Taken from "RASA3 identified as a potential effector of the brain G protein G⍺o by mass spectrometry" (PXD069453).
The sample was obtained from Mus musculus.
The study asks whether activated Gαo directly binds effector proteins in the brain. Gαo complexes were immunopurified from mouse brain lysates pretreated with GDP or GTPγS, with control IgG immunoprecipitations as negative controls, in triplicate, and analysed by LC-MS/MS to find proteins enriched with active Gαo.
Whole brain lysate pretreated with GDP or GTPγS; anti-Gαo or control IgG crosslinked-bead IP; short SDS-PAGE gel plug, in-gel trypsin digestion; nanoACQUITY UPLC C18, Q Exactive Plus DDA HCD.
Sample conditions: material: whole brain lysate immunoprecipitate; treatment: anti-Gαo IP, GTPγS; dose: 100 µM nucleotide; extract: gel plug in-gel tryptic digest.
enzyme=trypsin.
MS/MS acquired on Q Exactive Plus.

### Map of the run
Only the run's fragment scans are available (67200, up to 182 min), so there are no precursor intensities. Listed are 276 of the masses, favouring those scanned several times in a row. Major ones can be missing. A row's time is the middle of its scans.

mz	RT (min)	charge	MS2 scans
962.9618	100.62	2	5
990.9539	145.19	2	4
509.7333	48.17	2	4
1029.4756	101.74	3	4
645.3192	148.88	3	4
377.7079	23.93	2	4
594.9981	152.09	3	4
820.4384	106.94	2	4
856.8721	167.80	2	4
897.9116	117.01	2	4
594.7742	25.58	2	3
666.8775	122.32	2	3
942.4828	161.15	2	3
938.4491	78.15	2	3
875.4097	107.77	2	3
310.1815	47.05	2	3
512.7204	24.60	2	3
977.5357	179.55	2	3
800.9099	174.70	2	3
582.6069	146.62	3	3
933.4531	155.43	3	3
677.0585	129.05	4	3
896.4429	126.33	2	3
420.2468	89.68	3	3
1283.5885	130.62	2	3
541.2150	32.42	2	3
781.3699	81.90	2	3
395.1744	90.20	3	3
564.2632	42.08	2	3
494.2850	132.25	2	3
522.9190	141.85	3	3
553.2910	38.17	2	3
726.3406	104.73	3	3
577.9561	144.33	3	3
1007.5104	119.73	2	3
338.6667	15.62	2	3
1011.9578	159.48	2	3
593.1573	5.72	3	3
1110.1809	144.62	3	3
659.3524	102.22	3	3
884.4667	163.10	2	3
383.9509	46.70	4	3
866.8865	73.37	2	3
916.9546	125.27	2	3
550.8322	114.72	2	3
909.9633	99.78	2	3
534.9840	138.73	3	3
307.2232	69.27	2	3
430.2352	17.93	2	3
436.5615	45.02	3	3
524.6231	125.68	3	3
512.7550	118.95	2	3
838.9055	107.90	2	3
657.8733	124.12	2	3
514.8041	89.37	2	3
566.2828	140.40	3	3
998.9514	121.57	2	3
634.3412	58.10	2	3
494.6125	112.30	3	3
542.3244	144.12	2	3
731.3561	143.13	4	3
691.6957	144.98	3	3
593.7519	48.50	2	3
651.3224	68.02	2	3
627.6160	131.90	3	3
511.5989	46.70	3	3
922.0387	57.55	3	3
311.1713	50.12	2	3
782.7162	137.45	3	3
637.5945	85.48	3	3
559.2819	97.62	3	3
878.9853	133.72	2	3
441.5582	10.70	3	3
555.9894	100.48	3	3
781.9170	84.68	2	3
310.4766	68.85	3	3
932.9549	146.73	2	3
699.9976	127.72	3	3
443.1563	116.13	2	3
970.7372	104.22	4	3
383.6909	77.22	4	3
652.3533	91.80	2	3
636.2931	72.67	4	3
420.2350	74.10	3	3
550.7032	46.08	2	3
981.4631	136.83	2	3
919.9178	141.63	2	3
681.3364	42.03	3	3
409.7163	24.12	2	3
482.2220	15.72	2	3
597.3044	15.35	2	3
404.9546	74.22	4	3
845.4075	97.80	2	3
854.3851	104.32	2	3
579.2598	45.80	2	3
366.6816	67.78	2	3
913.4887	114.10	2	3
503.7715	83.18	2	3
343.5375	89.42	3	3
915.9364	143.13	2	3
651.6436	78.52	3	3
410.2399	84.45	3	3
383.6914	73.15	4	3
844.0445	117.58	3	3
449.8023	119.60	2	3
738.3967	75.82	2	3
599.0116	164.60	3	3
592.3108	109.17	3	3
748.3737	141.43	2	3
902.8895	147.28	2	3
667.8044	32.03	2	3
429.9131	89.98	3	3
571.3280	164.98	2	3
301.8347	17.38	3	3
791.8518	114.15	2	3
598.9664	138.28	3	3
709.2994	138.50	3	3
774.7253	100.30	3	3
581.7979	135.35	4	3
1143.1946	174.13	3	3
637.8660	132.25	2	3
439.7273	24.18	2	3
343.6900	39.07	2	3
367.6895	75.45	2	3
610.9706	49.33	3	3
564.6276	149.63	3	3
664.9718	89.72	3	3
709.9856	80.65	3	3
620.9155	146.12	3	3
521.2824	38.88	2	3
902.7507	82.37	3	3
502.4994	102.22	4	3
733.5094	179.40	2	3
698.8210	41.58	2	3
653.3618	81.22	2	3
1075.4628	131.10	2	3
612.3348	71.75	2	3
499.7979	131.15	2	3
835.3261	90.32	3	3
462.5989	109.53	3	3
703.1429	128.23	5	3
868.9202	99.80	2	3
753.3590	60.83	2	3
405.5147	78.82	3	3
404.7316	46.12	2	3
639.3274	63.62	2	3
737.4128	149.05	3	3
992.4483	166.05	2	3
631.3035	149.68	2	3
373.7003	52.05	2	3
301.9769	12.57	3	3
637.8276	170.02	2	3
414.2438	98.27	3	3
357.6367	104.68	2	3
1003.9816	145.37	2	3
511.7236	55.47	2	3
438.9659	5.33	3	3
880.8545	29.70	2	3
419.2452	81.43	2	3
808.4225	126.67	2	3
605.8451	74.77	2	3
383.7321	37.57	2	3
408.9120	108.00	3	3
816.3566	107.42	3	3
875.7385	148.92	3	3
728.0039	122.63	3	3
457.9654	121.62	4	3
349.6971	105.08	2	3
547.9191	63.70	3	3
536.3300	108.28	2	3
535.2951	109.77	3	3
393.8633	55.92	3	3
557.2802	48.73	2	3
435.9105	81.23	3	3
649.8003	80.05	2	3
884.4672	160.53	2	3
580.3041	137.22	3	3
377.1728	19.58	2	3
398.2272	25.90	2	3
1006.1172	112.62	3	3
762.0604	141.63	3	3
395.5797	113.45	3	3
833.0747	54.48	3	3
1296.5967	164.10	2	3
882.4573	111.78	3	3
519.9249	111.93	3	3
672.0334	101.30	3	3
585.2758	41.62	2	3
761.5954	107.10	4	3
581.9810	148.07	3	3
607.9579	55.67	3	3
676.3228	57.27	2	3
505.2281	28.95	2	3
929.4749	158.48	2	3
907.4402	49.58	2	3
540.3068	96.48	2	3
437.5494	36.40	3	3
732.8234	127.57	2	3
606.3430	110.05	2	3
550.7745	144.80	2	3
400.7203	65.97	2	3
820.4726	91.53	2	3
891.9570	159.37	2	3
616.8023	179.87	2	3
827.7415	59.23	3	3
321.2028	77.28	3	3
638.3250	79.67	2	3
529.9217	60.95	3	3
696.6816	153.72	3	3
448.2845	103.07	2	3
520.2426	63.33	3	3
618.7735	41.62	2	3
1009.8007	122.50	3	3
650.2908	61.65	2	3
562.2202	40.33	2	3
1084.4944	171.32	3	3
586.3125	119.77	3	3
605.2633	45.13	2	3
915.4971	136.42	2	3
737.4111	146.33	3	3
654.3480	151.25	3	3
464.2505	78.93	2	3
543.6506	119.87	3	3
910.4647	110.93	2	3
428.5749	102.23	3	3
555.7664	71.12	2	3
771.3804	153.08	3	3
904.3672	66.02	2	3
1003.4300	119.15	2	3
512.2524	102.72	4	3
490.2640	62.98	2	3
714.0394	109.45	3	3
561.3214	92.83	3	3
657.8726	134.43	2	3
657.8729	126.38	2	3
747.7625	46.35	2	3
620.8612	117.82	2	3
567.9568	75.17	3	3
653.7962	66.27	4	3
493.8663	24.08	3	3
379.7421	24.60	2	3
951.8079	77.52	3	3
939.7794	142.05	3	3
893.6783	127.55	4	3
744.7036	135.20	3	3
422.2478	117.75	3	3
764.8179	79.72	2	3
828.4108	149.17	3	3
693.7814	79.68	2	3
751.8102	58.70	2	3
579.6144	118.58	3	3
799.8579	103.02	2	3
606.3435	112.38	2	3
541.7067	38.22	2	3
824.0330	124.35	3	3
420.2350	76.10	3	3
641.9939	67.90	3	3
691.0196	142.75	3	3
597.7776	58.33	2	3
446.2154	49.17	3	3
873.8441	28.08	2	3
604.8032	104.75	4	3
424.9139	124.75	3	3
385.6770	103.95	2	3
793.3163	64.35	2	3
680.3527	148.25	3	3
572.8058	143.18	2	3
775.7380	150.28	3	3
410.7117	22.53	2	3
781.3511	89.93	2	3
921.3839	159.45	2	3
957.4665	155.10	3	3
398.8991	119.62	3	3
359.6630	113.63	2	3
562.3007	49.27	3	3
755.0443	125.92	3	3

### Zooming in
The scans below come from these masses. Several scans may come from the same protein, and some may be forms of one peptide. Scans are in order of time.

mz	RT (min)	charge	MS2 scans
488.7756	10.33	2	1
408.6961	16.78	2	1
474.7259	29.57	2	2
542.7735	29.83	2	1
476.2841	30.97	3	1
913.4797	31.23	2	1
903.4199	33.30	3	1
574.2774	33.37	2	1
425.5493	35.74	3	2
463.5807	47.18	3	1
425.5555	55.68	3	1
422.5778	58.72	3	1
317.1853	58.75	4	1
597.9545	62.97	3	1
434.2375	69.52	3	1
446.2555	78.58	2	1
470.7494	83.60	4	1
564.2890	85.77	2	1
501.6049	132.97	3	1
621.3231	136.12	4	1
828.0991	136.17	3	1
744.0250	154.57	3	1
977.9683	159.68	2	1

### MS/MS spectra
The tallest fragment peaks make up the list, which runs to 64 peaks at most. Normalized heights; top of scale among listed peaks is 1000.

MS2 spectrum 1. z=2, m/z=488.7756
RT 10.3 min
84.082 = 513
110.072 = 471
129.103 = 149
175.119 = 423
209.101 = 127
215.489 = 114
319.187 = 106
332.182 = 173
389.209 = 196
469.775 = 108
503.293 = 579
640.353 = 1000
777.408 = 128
Peptide call: KAHHSQLR
Chance of being right: 99%
Interpreted peaks: 84.082 is K-17 immonium; 110.072 is H immonium; 175.119 is y1; 209.101 is internal AH; 319.187 is b3-18; 389.209 is y6^2; 503.293 is y4; 640.353 is y5; 777.408 is y6

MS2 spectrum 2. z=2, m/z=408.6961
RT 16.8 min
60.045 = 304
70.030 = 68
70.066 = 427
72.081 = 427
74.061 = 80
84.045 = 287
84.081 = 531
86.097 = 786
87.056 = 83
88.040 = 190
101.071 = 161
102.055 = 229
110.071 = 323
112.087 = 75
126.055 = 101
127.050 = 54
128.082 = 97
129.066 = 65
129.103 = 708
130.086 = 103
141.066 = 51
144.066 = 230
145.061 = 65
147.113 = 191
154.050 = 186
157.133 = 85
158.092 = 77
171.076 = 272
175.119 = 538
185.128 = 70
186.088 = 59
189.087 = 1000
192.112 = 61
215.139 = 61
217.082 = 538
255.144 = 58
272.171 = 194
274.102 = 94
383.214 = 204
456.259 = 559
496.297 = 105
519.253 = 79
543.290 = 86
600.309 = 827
Peptide call: SEGSPSPR
Chance of being right: 99%
Interpreted peaks: 60.045 is a1; 70.066 is P immonium; 84.045 is E-18 immonium; 102.055 is E immonium; 112.087 is R-17 immonium; 127.050 is internal GS-18; 145.061 is internal GS; 158.092 is y1-17; 175.119 is y1; 189.087 is a2; 217.082 is b2; 255.144 is y2-17; 272.171 is y2; 274.102 is b3; 456.259 is y4; 543.290 is y5; 600.309 is y6

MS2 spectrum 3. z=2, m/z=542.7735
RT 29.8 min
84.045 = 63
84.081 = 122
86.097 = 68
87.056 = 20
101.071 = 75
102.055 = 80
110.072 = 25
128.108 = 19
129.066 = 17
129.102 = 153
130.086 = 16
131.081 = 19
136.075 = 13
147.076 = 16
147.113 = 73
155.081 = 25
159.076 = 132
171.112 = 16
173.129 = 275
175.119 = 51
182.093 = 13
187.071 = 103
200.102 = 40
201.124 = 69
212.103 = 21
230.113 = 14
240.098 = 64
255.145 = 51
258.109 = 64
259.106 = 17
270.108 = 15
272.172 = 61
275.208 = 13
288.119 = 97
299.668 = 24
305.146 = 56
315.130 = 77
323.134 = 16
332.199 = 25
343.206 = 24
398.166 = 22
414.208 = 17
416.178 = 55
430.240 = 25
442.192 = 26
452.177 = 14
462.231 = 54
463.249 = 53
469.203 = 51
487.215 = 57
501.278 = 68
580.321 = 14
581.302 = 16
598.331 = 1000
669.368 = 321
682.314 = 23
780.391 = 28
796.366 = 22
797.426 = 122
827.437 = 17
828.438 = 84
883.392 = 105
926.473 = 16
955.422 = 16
Peptide call: TGEQAPASAPR
Chance of being right: 99%
Interpreted peaks: 84.045 is E-18 immonium; 101.071 is Q immonium; 102.055 is E immonium; 131.081 is a2; 159.076 is b2; 175.119 is y1; 187.071 is internal GE; 200.102 is internal QA; 212.103 is internal ASA-18; 230.113 is internal ASA; 240.098 is internal EQ-18; 255.145 is y2-17; 258.109 is internal EQ; 270.108 is b3-18; 272.172 is y2; 288.119 is b3; 299.668 is y6^2; 315.130 is internal GEQ; 343.206 is y3; 398.166 is b4-18; 416.178 is b4; 430.240 is y4; 469.203 is b5-18; 487.215 is b5; 501.278 is y5; 580.321 is y6-18; 581.302 is y6-17; 598.331 is y6; 669.368 is y7; 797.426 is y8; 926.473 is y9

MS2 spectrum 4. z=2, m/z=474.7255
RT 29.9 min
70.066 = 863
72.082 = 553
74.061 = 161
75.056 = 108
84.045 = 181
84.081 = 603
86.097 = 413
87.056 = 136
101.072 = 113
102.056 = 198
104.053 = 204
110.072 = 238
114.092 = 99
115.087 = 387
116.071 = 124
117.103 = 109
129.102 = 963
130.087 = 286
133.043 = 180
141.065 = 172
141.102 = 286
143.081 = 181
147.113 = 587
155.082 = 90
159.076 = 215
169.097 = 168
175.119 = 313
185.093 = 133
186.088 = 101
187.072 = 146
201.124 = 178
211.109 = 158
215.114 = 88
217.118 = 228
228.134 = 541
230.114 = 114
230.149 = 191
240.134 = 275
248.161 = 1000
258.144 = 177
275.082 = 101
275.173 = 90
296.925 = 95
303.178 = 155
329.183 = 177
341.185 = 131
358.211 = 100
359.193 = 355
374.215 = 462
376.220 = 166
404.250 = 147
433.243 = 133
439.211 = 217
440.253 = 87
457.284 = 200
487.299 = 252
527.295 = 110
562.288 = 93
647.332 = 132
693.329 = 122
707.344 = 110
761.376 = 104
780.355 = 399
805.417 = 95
Peptide call: APSMEGTAGK
Chance of being right: 99%
Interpreted peaks: 70.066 is P immonium; 74.061 is T immonium; 84.045 is E-18 immonium; 84.081 is K-17 immonium; 102.056 is E immonium; 104.053 is M immonium; 129.102 is y1-18; 130.087 is y1-17; 141.102 is a2; 147.113 is y1; 169.097 is b2; 228.134 is a3; 230.114 is internal GTA; 258.144 is y3-17; 275.173 is y3; 358.211 is y4-18; 359.193 is y4-17; 376.220 is y4; 433.243 is y5; 439.211 is y9^2; 562.288 is y6; 693.329 is y7; 780.355 is y8

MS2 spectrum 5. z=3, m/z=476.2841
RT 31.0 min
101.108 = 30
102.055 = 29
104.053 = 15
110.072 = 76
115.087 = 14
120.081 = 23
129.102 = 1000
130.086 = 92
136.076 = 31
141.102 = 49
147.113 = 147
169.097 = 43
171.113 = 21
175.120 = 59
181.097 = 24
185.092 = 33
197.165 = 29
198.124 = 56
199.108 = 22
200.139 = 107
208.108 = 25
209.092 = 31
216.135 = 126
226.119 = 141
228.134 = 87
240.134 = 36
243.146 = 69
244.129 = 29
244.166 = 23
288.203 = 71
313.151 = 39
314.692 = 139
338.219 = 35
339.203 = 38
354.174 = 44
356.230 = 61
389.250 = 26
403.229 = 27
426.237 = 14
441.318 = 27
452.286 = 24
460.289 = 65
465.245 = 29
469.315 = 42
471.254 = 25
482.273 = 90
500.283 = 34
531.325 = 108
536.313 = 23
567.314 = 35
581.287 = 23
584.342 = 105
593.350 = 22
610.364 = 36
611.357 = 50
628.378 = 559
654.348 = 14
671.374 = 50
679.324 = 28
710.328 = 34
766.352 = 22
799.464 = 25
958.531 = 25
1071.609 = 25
Peptide call: KNILDSKPAANKK
Chance of being right: 99%
Interpreted peaks: 101.108 is a1; 129.102 is y1-18; 130.086 is y1-17; 141.102 is internal PA-28; 147.113 is y1; 169.097 is internal PA; 198.124 is internal SK-18; 200.139 is internal NI-28; 216.135 is internal SK; 226.119 is b2-17; 228.134 is internal NI; 240.134 is internal PAA; 243.146 is b2; 314.692 is y6^2; 338.219 is b3-18; 339.203 is b3-17; 356.230 is b3; 389.250 is y3; 441.318 is a4; 452.286 is b4-17; 460.289 is y4; 469.315 is b4; 471.254 is y9-17^2; 482.273 is internal PAANK; 531.325 is y5; 536.313 is y10^2; 567.314 is b5-17; 584.342 is b5; 611.357 is y6-17; 628.378 is y6; 654.348 is b6-17; 671.374 is b6; 799.464 is b7; 958.531 is y9; 1071.609 is y10

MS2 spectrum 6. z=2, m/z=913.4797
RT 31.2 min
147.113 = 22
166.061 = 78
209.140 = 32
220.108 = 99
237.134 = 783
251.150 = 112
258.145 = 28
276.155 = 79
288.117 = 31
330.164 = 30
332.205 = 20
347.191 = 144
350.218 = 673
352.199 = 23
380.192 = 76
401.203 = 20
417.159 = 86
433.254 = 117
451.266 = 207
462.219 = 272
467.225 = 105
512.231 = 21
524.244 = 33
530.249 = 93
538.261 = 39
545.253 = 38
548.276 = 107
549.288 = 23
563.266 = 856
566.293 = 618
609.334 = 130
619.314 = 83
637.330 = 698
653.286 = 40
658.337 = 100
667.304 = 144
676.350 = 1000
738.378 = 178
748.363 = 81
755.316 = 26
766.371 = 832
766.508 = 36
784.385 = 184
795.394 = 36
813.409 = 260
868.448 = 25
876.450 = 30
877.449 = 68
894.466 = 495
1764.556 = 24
Peptide call: not identified

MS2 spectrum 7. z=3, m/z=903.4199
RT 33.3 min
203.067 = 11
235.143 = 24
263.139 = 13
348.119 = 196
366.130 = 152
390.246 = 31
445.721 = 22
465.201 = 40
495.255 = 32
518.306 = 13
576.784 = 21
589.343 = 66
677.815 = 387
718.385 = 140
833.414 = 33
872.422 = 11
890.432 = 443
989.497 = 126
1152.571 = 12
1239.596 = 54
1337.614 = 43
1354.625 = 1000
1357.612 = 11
Peptide call: unknown

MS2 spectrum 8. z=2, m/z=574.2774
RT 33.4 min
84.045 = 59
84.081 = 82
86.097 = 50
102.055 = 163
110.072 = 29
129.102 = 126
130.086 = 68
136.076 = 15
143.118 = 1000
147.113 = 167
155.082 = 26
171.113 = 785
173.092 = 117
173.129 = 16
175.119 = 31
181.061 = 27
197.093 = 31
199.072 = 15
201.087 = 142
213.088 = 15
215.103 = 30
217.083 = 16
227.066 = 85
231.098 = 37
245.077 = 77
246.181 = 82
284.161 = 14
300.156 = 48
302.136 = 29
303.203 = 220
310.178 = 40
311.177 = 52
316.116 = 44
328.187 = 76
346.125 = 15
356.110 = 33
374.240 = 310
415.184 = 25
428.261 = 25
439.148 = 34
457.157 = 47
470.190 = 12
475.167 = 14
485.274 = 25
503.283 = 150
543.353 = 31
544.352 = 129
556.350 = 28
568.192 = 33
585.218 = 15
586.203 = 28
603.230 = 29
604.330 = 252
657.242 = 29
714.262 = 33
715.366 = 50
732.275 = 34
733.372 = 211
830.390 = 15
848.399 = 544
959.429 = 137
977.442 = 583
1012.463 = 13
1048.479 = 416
Peptide call: VAEDETEAGVK
Chance of being right: 99%
Interpreted peaks: 84.045 is E-18 immonium; 84.081 is K-17 immonium; 102.055 is E immonium; 129.102 is y1-18; 130.086 is y1-17; 143.118 is a2; 147.113 is y1; 171.113 is b2; 173.092 is internal AE-28; 201.087 is internal AE; 213.088 is internal ET-18; 217.083 is internal ED-28; 227.066 is internal ED-18; 231.098 is internal ET; 245.077 is internal ED; 246.181 is y2; 300.156 is b3; 302.136 is internal TEA; 303.203 is y3; 316.116 is internal AED; 346.125 is internal DET; 374.240 is y4; 415.184 is b4; 475.167 is internal EDET; 485.274 is y5-18; 503.283 is y5; 604.330 is y6; 715.366 is y7-18; 733.372 is y7; 830.390 is y8-18; 848.399 is y8; 959.429 is y9-18; 977.442 is y9; 1048.479 is y10

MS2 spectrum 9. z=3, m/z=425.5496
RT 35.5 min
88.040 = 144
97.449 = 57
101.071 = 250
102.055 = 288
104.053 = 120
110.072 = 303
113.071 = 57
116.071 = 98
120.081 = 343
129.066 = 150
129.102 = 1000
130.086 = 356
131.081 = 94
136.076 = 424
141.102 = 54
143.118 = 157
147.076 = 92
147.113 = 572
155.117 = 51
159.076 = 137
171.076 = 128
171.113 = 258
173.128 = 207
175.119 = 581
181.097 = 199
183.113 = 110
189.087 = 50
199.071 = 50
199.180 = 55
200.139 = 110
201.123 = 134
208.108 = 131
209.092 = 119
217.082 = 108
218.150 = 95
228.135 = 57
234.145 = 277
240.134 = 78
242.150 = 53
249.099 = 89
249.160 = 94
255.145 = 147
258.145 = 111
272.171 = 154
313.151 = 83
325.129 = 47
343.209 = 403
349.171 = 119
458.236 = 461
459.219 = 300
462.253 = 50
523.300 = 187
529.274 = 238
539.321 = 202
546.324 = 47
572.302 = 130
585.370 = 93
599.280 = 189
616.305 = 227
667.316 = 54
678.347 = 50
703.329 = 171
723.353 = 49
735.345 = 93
Peptide call: KSDAGISSADAPR
Chance of being right: 99%
Interpreted peaks: 88.040 is D immonium; 175.119 is y1; 240.134 is internal GIS-18; 242.150 is internal AGI; 255.145 is y2-17; 258.145 is internal GIS; 272.171 is y2; 313.151 is b3-18; 343.209 is y3; 458.236 is y4; 459.219 is b5; 529.274 is y5; 572.302 is b6; 599.280 is y6-17; 616.305 is y6; 703.329 is y7

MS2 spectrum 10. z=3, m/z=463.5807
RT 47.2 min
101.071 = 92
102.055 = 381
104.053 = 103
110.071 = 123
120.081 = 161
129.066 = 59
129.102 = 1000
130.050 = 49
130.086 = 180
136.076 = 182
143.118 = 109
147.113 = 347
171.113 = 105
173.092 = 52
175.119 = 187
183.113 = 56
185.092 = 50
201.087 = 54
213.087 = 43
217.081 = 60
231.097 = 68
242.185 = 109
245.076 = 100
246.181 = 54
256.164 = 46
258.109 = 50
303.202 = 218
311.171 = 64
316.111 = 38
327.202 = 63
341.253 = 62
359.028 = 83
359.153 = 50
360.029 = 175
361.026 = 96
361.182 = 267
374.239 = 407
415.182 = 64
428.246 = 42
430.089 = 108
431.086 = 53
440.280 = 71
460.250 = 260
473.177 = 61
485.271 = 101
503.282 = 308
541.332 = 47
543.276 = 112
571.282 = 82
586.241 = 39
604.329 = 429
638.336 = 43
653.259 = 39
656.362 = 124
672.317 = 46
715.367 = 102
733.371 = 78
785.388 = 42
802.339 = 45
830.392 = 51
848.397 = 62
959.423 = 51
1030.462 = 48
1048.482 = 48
Relative to scan 8, the neutral mass is about 241.18 Da heavier. The peaks in common include scan 8's y2, y3, y4, y5, y6, y7, y8 and y10. Shifted by that mass: that scan's b3 to 541.332 (b5 here), b4 to 656.362 (b6 here).
Peptide call: IKVAEDETEAGVK
Chance of being right: 99%
Interpreted peaks: 102.055 is E immonium; 129.102 is y1-18; 130.086 is y1-17; 147.113 is y1; 242.185 is b2; 246.181 is y2; 258.109 is internal EAG; 303.202 is y3; 316.111 is internal AED; 341.253 is b3; 359.153 is internal TEAG; 374.239 is y4; 415.182 is internal VAED; 485.271 is y5-18; 503.282 is y5; 541.332 is b5; 604.329 is y6; 656.362 is b6; 715.367 is y7-18; 733.371 is y7; 830.392 is y8-18; 848.397 is y8; 959.423 is y9-18; 1030.462 is y10-18; 1048.482 is y10

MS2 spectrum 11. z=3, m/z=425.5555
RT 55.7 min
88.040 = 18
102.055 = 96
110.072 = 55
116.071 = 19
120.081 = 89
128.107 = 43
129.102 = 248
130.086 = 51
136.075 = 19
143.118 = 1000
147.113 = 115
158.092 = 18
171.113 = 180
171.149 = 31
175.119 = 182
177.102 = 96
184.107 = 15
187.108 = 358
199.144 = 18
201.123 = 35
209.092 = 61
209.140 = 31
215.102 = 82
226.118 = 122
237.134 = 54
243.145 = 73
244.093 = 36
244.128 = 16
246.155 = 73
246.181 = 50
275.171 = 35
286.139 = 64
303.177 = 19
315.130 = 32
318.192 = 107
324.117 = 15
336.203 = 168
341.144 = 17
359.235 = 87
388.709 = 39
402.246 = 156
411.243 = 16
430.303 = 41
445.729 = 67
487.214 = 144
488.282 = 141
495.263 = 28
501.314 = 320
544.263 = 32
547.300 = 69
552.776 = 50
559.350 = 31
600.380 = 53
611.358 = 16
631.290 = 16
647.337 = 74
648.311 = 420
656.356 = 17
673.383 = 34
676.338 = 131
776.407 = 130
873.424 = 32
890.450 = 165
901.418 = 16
Peptide call: GLDVNKC(+57.02)EIAR
Chance of being right: 99%
Interpreted peaks: 88.040 is D immonium; 102.055 is E immonium; 143.118 is a2; 158.092 is y1-17; 171.113 is b2; 175.119 is y1; 187.108 is internal DV-28; 215.102 is internal DV; 243.145 is internal NK; 246.155 is y2; 286.139 is b3; 388.709 is y6^2; 445.729 is y7^2; 488.282 is y4; 495.263 is y8^2; 544.263 is y9-17^2; 552.776 is y9^2; 631.290 is y5-17; 648.311 is y5; 776.407 is y6; 873.424 is y7-17; 890.450 is y7

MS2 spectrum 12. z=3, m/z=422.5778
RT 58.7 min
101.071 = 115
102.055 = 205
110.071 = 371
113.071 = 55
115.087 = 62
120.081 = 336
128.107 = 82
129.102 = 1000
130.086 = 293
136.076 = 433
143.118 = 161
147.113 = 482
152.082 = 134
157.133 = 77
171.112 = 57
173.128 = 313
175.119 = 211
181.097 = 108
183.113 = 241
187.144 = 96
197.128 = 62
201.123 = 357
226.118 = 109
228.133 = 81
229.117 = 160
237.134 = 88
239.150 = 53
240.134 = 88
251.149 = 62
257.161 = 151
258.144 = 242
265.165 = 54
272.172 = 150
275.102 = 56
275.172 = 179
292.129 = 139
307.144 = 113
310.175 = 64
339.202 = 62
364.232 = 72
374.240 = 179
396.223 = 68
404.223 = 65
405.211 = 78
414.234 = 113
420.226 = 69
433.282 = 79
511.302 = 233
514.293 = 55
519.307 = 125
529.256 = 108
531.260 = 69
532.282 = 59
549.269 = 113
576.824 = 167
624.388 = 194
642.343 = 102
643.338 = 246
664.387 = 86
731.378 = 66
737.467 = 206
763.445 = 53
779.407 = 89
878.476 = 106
Peptide call: LDGDKLIHVQK
Chance of being right: 99%
Interpreted peaks: 101.071 is Q immonium; 110.071 is H immonium; 129.102 is y1-18; 130.086 is y1-17; 147.113 is y1; 201.123 is a2; 229.117 is b2; 257.161 is y2-18; 258.144 is a3; 275.172 is y2; 364.232 is internal LIH; 374.240 is y3; 414.234 is internal GDKL; 433.282 is y7^2; 511.302 is y4; 519.307 is y9^2; 529.256 is b5; 576.824 is y10^2; 624.388 is y5; 642.343 is b6; 737.467 is y6

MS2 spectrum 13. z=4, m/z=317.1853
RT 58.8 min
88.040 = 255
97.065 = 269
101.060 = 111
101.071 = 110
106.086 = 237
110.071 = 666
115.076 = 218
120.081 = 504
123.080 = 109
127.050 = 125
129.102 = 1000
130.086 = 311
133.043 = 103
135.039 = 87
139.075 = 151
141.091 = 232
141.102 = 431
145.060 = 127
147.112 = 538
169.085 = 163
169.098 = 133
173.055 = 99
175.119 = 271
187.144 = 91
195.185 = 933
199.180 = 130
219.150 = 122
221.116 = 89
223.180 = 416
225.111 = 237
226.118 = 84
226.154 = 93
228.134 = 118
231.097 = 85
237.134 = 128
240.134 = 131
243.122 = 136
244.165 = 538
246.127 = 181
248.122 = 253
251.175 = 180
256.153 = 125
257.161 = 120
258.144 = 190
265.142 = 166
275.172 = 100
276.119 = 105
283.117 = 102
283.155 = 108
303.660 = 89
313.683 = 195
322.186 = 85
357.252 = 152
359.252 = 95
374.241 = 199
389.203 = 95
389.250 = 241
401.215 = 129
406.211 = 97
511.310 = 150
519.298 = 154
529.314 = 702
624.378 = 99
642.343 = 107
Same neutral mass as scan 12, at another charge and at about the same time. The peaks in common include that scan's b6, y1, y2, y3 and y5.
Peptide call: LDGDKLIHVQK
Chance of being right: 99%
Interpreted peaks: 88.040 is D immonium; 101.071 is Q immonium; 110.071 is H immonium; 129.102 is y1-18; 130.086 is y1-17; 147.112 is y1; 256.153 is y4^2; 257.161 is y2-18; 258.144 is a3; 275.172 is y2; 374.241 is y3; 624.378 is y5; 642.343 is b6

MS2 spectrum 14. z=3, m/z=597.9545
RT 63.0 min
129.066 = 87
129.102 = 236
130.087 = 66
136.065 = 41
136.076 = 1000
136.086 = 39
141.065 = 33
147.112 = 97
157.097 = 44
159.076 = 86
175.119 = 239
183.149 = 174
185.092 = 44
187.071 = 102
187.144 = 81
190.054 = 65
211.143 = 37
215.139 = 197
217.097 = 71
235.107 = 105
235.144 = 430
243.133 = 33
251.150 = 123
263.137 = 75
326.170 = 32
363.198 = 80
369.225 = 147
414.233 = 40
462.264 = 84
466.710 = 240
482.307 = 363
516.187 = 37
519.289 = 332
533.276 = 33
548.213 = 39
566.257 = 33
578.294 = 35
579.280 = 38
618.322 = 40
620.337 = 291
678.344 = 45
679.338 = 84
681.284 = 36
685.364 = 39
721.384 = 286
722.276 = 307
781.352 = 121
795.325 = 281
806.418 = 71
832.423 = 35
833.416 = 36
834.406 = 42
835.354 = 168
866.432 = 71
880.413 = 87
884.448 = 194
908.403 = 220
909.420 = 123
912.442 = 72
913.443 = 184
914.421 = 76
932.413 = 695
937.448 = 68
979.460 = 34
Peptide call: IHEDAN(+0.98)GGIYTTGVTSR
Chance of being right: 98%
Interpreted peaks: 136.076 is Y immonium; 175.119 is y1; 251.150 is b2; 363.198 is y3; 462.264 is y4; 519.289 is y5; 566.257 is b5; 620.337 is y6; 681.284 is b6; 721.384 is y7; 795.325 is b8; 866.432 is y8-18; 880.413 is a9; 884.448 is y8; 908.403 is b9

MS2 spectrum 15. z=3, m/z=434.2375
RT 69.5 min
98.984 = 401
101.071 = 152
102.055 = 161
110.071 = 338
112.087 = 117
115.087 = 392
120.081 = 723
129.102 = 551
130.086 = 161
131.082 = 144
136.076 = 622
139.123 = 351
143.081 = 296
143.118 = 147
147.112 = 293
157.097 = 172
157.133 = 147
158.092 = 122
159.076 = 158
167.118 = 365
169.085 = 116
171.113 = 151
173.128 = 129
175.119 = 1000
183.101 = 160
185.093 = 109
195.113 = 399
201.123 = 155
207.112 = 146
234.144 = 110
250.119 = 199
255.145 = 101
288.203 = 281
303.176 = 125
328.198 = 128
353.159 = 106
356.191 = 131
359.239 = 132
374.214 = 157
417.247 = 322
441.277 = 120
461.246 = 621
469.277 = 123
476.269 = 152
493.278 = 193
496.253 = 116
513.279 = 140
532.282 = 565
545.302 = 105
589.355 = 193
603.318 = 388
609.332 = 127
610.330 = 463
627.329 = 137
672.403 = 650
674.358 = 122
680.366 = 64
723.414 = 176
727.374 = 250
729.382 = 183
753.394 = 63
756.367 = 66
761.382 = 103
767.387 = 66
Peptide call: LGAGGLASAAASAQR
Chance of being right: 99%
Interpreted peaks: 101.071 is Q immonium; 112.087 is R-17 immonium; 143.118 is a2; 158.092 is y1-17; 171.113 is b2; 175.119 is y1; 303.176 is y2; 328.198 is a5; 356.191 is b5; 374.214 is y3; 461.246 is y4; 469.277 is b6; 532.282 is y5; 603.318 is y6; 609.332 is b8-18; 674.358 is y7; 680.366 is b9-18; 761.382 is y8

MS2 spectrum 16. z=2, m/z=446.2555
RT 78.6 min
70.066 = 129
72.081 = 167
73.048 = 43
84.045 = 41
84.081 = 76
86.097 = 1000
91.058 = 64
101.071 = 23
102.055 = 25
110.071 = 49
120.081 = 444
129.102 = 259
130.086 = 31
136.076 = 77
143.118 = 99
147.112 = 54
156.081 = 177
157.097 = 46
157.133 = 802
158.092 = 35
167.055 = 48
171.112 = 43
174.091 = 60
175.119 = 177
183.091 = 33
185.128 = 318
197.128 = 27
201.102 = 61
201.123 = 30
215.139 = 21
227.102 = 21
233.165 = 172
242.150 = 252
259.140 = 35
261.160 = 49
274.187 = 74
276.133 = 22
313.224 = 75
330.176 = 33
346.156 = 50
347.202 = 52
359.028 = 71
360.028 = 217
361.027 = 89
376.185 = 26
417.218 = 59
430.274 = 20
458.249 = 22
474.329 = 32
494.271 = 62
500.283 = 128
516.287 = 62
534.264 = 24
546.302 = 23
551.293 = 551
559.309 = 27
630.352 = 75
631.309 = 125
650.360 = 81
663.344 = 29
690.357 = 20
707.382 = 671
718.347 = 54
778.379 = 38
Peptide call: ALGVGFATR
Chance of being right: 99%
Interpreted peaks: 72.081 is V immonium; 86.097 is L/I immonium; 120.081 is F immonium; 129.102 is internal GV-28; 143.118 is internal LG-28; 157.097 is internal GV; 157.133 is a2; 158.092 is y1-17; 171.112 is internal LG; 175.119 is y1; 185.128 is b2; 242.150 is b3; 259.140 is y2-17; 276.133 is internal GFA; 330.176 is y3-17; 347.202 is y3; 494.271 is y4; 534.264 is y5-17; 551.293 is y5; 650.360 is y6; 690.357 is y7-17; 707.382 is y7

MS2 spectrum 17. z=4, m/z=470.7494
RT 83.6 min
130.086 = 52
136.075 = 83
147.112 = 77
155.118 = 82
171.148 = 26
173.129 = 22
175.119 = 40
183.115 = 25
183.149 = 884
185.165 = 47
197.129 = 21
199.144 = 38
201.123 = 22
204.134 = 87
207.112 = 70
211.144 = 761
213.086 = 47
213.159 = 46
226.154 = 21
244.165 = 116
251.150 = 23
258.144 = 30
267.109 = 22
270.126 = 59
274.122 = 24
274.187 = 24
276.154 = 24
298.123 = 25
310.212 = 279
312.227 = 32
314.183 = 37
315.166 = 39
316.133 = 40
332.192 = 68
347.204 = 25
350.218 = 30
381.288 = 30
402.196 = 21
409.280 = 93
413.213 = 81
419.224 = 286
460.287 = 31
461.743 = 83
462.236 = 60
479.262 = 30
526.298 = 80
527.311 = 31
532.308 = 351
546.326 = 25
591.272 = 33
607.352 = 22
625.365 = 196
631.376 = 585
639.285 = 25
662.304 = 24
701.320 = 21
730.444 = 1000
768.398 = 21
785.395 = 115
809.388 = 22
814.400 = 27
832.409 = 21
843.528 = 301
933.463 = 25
Peptide call: unknown

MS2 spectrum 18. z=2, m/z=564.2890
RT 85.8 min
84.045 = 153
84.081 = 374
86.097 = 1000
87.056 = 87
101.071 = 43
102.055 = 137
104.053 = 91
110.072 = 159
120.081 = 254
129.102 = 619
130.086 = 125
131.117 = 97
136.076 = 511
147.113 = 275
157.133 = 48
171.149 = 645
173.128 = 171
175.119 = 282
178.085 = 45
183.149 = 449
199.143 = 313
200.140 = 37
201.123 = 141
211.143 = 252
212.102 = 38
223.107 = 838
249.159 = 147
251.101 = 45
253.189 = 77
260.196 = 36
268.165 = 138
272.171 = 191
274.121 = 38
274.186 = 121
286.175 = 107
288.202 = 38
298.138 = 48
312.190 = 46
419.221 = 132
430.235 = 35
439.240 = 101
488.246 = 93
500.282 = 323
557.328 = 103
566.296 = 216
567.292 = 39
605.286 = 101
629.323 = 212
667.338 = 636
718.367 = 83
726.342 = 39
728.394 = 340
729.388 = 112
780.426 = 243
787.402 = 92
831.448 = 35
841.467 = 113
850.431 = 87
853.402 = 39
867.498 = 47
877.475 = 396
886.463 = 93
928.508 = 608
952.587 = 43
Peptide call: none found

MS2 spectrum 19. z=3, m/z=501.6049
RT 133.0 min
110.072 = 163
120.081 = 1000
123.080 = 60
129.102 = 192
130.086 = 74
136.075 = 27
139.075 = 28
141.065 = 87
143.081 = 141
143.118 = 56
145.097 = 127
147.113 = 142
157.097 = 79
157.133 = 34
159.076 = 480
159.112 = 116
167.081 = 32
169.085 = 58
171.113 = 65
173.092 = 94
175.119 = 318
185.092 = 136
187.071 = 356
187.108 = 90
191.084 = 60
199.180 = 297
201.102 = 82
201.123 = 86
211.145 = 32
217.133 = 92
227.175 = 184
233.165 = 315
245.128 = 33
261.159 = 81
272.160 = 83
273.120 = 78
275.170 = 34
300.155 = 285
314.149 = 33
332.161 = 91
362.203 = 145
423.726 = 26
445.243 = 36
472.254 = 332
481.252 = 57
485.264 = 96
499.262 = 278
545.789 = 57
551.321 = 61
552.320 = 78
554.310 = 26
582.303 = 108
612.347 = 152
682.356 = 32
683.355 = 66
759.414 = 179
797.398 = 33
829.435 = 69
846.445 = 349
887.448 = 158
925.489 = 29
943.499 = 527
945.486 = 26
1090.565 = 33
Peptide call: DAILFPSFIHSQK
Chance of being right: 85%
Also possible: DALLFPSFIHSQK [15%]
Leucine and isoleucine cannot be told apart here.
Interpreted peaks, assuming the first: 110.072 is H immonium; 120.081 is F immonium; 129.102 is y1-18; 130.086 is y1-17; 147.113 is y1; 157.097 is internal PS-28; 159.076 is a2; 167.081 is internal PS-18; 173.092 is y3-17^2; 185.092 is internal PS; 187.071 is b2; 199.180 is internal IL-28; 217.133 is internal FP-28; 227.175 is internal IL; 233.165 is internal LF-28; 245.128 is internal FP; 261.159 is internal LF; 272.160 is a3; 275.170 is y2; 300.155 is b3; 314.149 is internal FPS-18; 332.161 is internal FPS; 362.203 is y3; 423.726 is y7^2; 445.243 is internal LFPS; 472.254 is y8^2; 481.252 is y4-18; 499.262 is y4; 545.789 is y9^2; 582.303 is internal PSFIH; 612.347 is y5; 759.414 is y6; 846.445 is y7; 925.489 is y8-18; 943.499 is y8; 1090.565 is y9

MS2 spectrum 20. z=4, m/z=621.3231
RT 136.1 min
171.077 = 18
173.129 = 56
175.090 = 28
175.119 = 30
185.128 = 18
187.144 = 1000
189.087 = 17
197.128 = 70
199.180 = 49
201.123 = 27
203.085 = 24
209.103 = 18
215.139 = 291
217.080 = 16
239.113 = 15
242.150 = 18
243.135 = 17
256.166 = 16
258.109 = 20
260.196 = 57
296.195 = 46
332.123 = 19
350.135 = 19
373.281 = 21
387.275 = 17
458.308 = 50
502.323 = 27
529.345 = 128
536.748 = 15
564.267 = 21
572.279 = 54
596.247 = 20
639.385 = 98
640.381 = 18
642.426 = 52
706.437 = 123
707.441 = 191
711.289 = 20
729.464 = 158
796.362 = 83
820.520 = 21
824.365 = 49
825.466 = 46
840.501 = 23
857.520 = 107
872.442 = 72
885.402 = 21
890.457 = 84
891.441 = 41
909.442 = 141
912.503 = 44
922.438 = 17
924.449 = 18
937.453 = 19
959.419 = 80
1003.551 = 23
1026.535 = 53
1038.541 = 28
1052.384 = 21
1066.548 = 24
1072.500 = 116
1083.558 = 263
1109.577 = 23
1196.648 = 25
Peptide call: TLITVAHTDGNYLGNSWHEILK
Chance of being right: 90%
Interpreted peaks: 173.129 is internal TV-28; 187.144 is y3^2; 189.087 is internal TD-28; 197.128 is b2-18; 201.123 is internal TV; 209.103 is internal AH; 215.139 is b2; 217.080 is internal TD; 239.113 is internal HT; 243.135 is internal EI; 260.196 is y2; 373.281 is y3; 502.323 is y4; 639.385 is y5; 825.466 is y6; 912.503 is y7; 1026.535 is y8; 1083.558 is y9; 1196.648 is y10

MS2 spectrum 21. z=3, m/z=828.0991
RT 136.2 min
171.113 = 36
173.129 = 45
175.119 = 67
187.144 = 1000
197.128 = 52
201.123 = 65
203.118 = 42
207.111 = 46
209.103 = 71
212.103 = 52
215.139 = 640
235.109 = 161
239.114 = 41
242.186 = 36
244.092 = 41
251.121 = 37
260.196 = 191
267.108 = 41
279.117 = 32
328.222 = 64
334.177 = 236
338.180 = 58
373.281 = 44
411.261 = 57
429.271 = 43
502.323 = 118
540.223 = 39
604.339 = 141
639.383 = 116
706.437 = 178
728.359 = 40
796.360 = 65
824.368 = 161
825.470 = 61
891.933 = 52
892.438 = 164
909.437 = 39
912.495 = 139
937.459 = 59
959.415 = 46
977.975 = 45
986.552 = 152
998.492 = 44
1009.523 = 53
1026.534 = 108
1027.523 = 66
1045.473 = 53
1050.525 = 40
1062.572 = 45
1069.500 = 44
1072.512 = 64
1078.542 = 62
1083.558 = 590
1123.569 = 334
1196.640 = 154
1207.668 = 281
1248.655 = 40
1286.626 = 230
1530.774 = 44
The same neutral mass as scan 20, in a different charge state and at about the same time. Recurring here: scan 20's y3^2, y4, y5, y6, y7, y8, y9 and y10.
Peptide call: TLITVAHTDGNYLGNSWHEILK
Chance of being right: 99%
Interpreted peaks: 171.113 is internal VA; 173.129 is internal TV-28; 187.144 is y3^2; 197.128 is b2-18; 201.123 is internal TV; 209.103 is internal AH; 215.139 is b2; 239.114 is internal HT; 242.186 is y2-18; 260.196 is y2; 267.108 is internal HE; 328.222 is b3; 334.177 is internal YLG; 373.281 is y3; 411.261 is b4-18; 429.271 is b4; 502.323 is y4; 540.223 is internal SWHE; 639.383 is y5; 825.470 is y6; 912.495 is y7; 977.975 is y17^2; 1009.523 is b10; 1026.534 is y8; 1083.558 is y9; 1123.569 is b11; 1196.640 is y10; 1286.626 is b12; 1530.774 is y13

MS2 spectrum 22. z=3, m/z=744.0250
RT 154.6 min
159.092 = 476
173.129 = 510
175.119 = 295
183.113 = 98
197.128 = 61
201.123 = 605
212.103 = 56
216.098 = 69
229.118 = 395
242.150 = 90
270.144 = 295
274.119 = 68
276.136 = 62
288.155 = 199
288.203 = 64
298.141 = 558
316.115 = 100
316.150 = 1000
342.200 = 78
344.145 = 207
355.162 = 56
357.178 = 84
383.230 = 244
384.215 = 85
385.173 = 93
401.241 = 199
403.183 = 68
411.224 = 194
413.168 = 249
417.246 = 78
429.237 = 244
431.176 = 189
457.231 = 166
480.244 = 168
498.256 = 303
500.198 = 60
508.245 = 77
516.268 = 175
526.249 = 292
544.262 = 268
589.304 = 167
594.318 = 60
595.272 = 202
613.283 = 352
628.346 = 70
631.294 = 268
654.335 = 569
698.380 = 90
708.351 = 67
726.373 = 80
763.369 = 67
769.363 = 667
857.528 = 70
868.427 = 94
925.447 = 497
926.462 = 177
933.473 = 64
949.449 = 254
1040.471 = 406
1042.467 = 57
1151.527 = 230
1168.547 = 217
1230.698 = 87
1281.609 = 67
Peptide call: M(+15.99)KEALSSWLQDGVDGFQFR
Chance of being right: 99%
Interpreted peaks: 159.092 is W immonium; 175.119 is y1; 270.144 is internal LSS-18; 276.136 is b2; 288.155 is internal LSS; 357.178 is internal LQD; 589.304 is b5; 654.335 is y5; 763.369 is b7; 769.363 is y6; 868.427 is y7; 925.447 is y8; 949.449 is b8; 1040.471 is y9; 1151.527 is y10-17; 1168.547 is y10; 1281.609 is y11

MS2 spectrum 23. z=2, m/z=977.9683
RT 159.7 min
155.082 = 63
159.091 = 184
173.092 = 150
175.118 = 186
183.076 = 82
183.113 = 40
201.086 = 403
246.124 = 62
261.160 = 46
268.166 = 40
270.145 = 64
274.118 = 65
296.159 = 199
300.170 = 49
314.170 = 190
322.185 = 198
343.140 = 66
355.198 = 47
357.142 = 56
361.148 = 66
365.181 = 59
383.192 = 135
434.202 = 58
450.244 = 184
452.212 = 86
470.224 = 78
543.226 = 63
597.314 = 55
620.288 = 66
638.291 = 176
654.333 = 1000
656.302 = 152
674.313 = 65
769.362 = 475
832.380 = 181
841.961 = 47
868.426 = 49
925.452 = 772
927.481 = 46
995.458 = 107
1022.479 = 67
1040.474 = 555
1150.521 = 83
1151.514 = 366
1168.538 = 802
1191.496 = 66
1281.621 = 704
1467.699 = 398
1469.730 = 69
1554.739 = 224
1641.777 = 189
Against scan 22, the neutral mass is about 275.13 Da lighter. Recurring here: that scan's y1, y5, y6, y7, y8, y9, y10 and y11. Shifted by that mass: that scan's b5 to 314.170 (b3 here), b8 to 674.313 (b6 here).
Peptide call: EALSSWLQDGVDGFQFR
Chance of being right: 99%
Interpreted peaks: 159.091 is W immonium; 173.092 is a2; 175.118 is y1; 183.076 is b2-18; 201.086 is b2; 246.124 is internal SW-28; 274.118 is internal SW; 296.159 is b3-18; 300.170 is internal WL; 314.170 is b3; 322.185 is y2; 343.140 is internal SSW-18; 361.148 is internal SSW; 383.192 is b4-18; 450.244 is y3; 470.224 is b5-18; 597.314 is y4; 654.333 is y5; 656.302 is b6-18; 674.313 is b6; 769.362 is y6; 868.426 is y7; 925.452 is y8; 1040.474 is y9; 1150.521 is y10-18; 1151.514 is y10-17; 1168.538 is y10; 1281.621 is y11; 1467.699 is y12; 1554.739 is y13; 1641.777 is y14

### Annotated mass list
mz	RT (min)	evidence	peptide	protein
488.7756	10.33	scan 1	KAHHSQLR	Arfgef1
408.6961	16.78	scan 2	SEGSPSPR	Map4k4
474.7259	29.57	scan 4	APSMEGTAGK	Dlgap4
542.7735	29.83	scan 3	TGEQAPASAPR	Ptprs
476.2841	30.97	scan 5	KNILDSKPAANKK	Coro1c
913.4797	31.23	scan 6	no label	-
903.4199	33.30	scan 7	no label	-
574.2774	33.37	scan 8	VAEDETEAGVK	Slc3a2
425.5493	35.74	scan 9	KSDAGISSADAPR	Lingo1
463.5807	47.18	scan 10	IKVAEDETEAGVK	Slc3a2
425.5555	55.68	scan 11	GLDVNKC(+57.02)EIAR	Coro1c
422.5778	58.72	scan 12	LDGDKLIHVQK	Fabp7
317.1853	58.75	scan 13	LDGDKLIHVQK	Fabp7
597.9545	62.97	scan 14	IHEDAN(+0.98)GGIYTTGVTSR	Kif21b
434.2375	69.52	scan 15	LGAGGLASAAASAQR	Prrt1
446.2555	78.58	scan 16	ALGVGFATR	Fabp7
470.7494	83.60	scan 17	no label	-
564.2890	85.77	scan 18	no label	-
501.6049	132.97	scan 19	DAILFPSFIHSQK	Cat
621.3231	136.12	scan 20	TLITVAHTDGNYLGNSWHEILK	Arfgef1 (or a close relative)
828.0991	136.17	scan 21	TLITVAHTDGNYLGNSWHEILK	Arfgef1 (or a close relative)
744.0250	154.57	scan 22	M(+15.99)KEALSSWLQDGVDGFQFR	Slc3a2
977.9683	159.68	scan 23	EALSSWLQDGVDGFQFR	Slc3a2

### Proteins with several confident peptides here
- Scans 1, 20 and 21: 2 peptides of Brefeldin A-inhibited guanine nucleotide-exchange protein 1 (Arfgef1, G3X9K3). These scans cover residues 27-34 and 1025-1046 of its 1846 residues. 1 of the peptides could also come from a close relative.
- Scans 5 and 11: 2 peptides of Coronin-1C (Coro1c, Q9WUM4). These scans cover residues 324-334 and 407-419 of its 474 residues.
- Scans 8, 10, 22 and 23: 4 peptides of Amino acid transporter heavy chain SLC3A2 (Slc3a2, P10852). These scans cover residues 41-53 and 224-242 of its 526 residues.
- Scans 12, 13 and 16: 2 peptides of Fatty acid-binding protein, brain (Fabp7, P51880). These scans cover residues 23-31 and 87-97 of its 132 residues.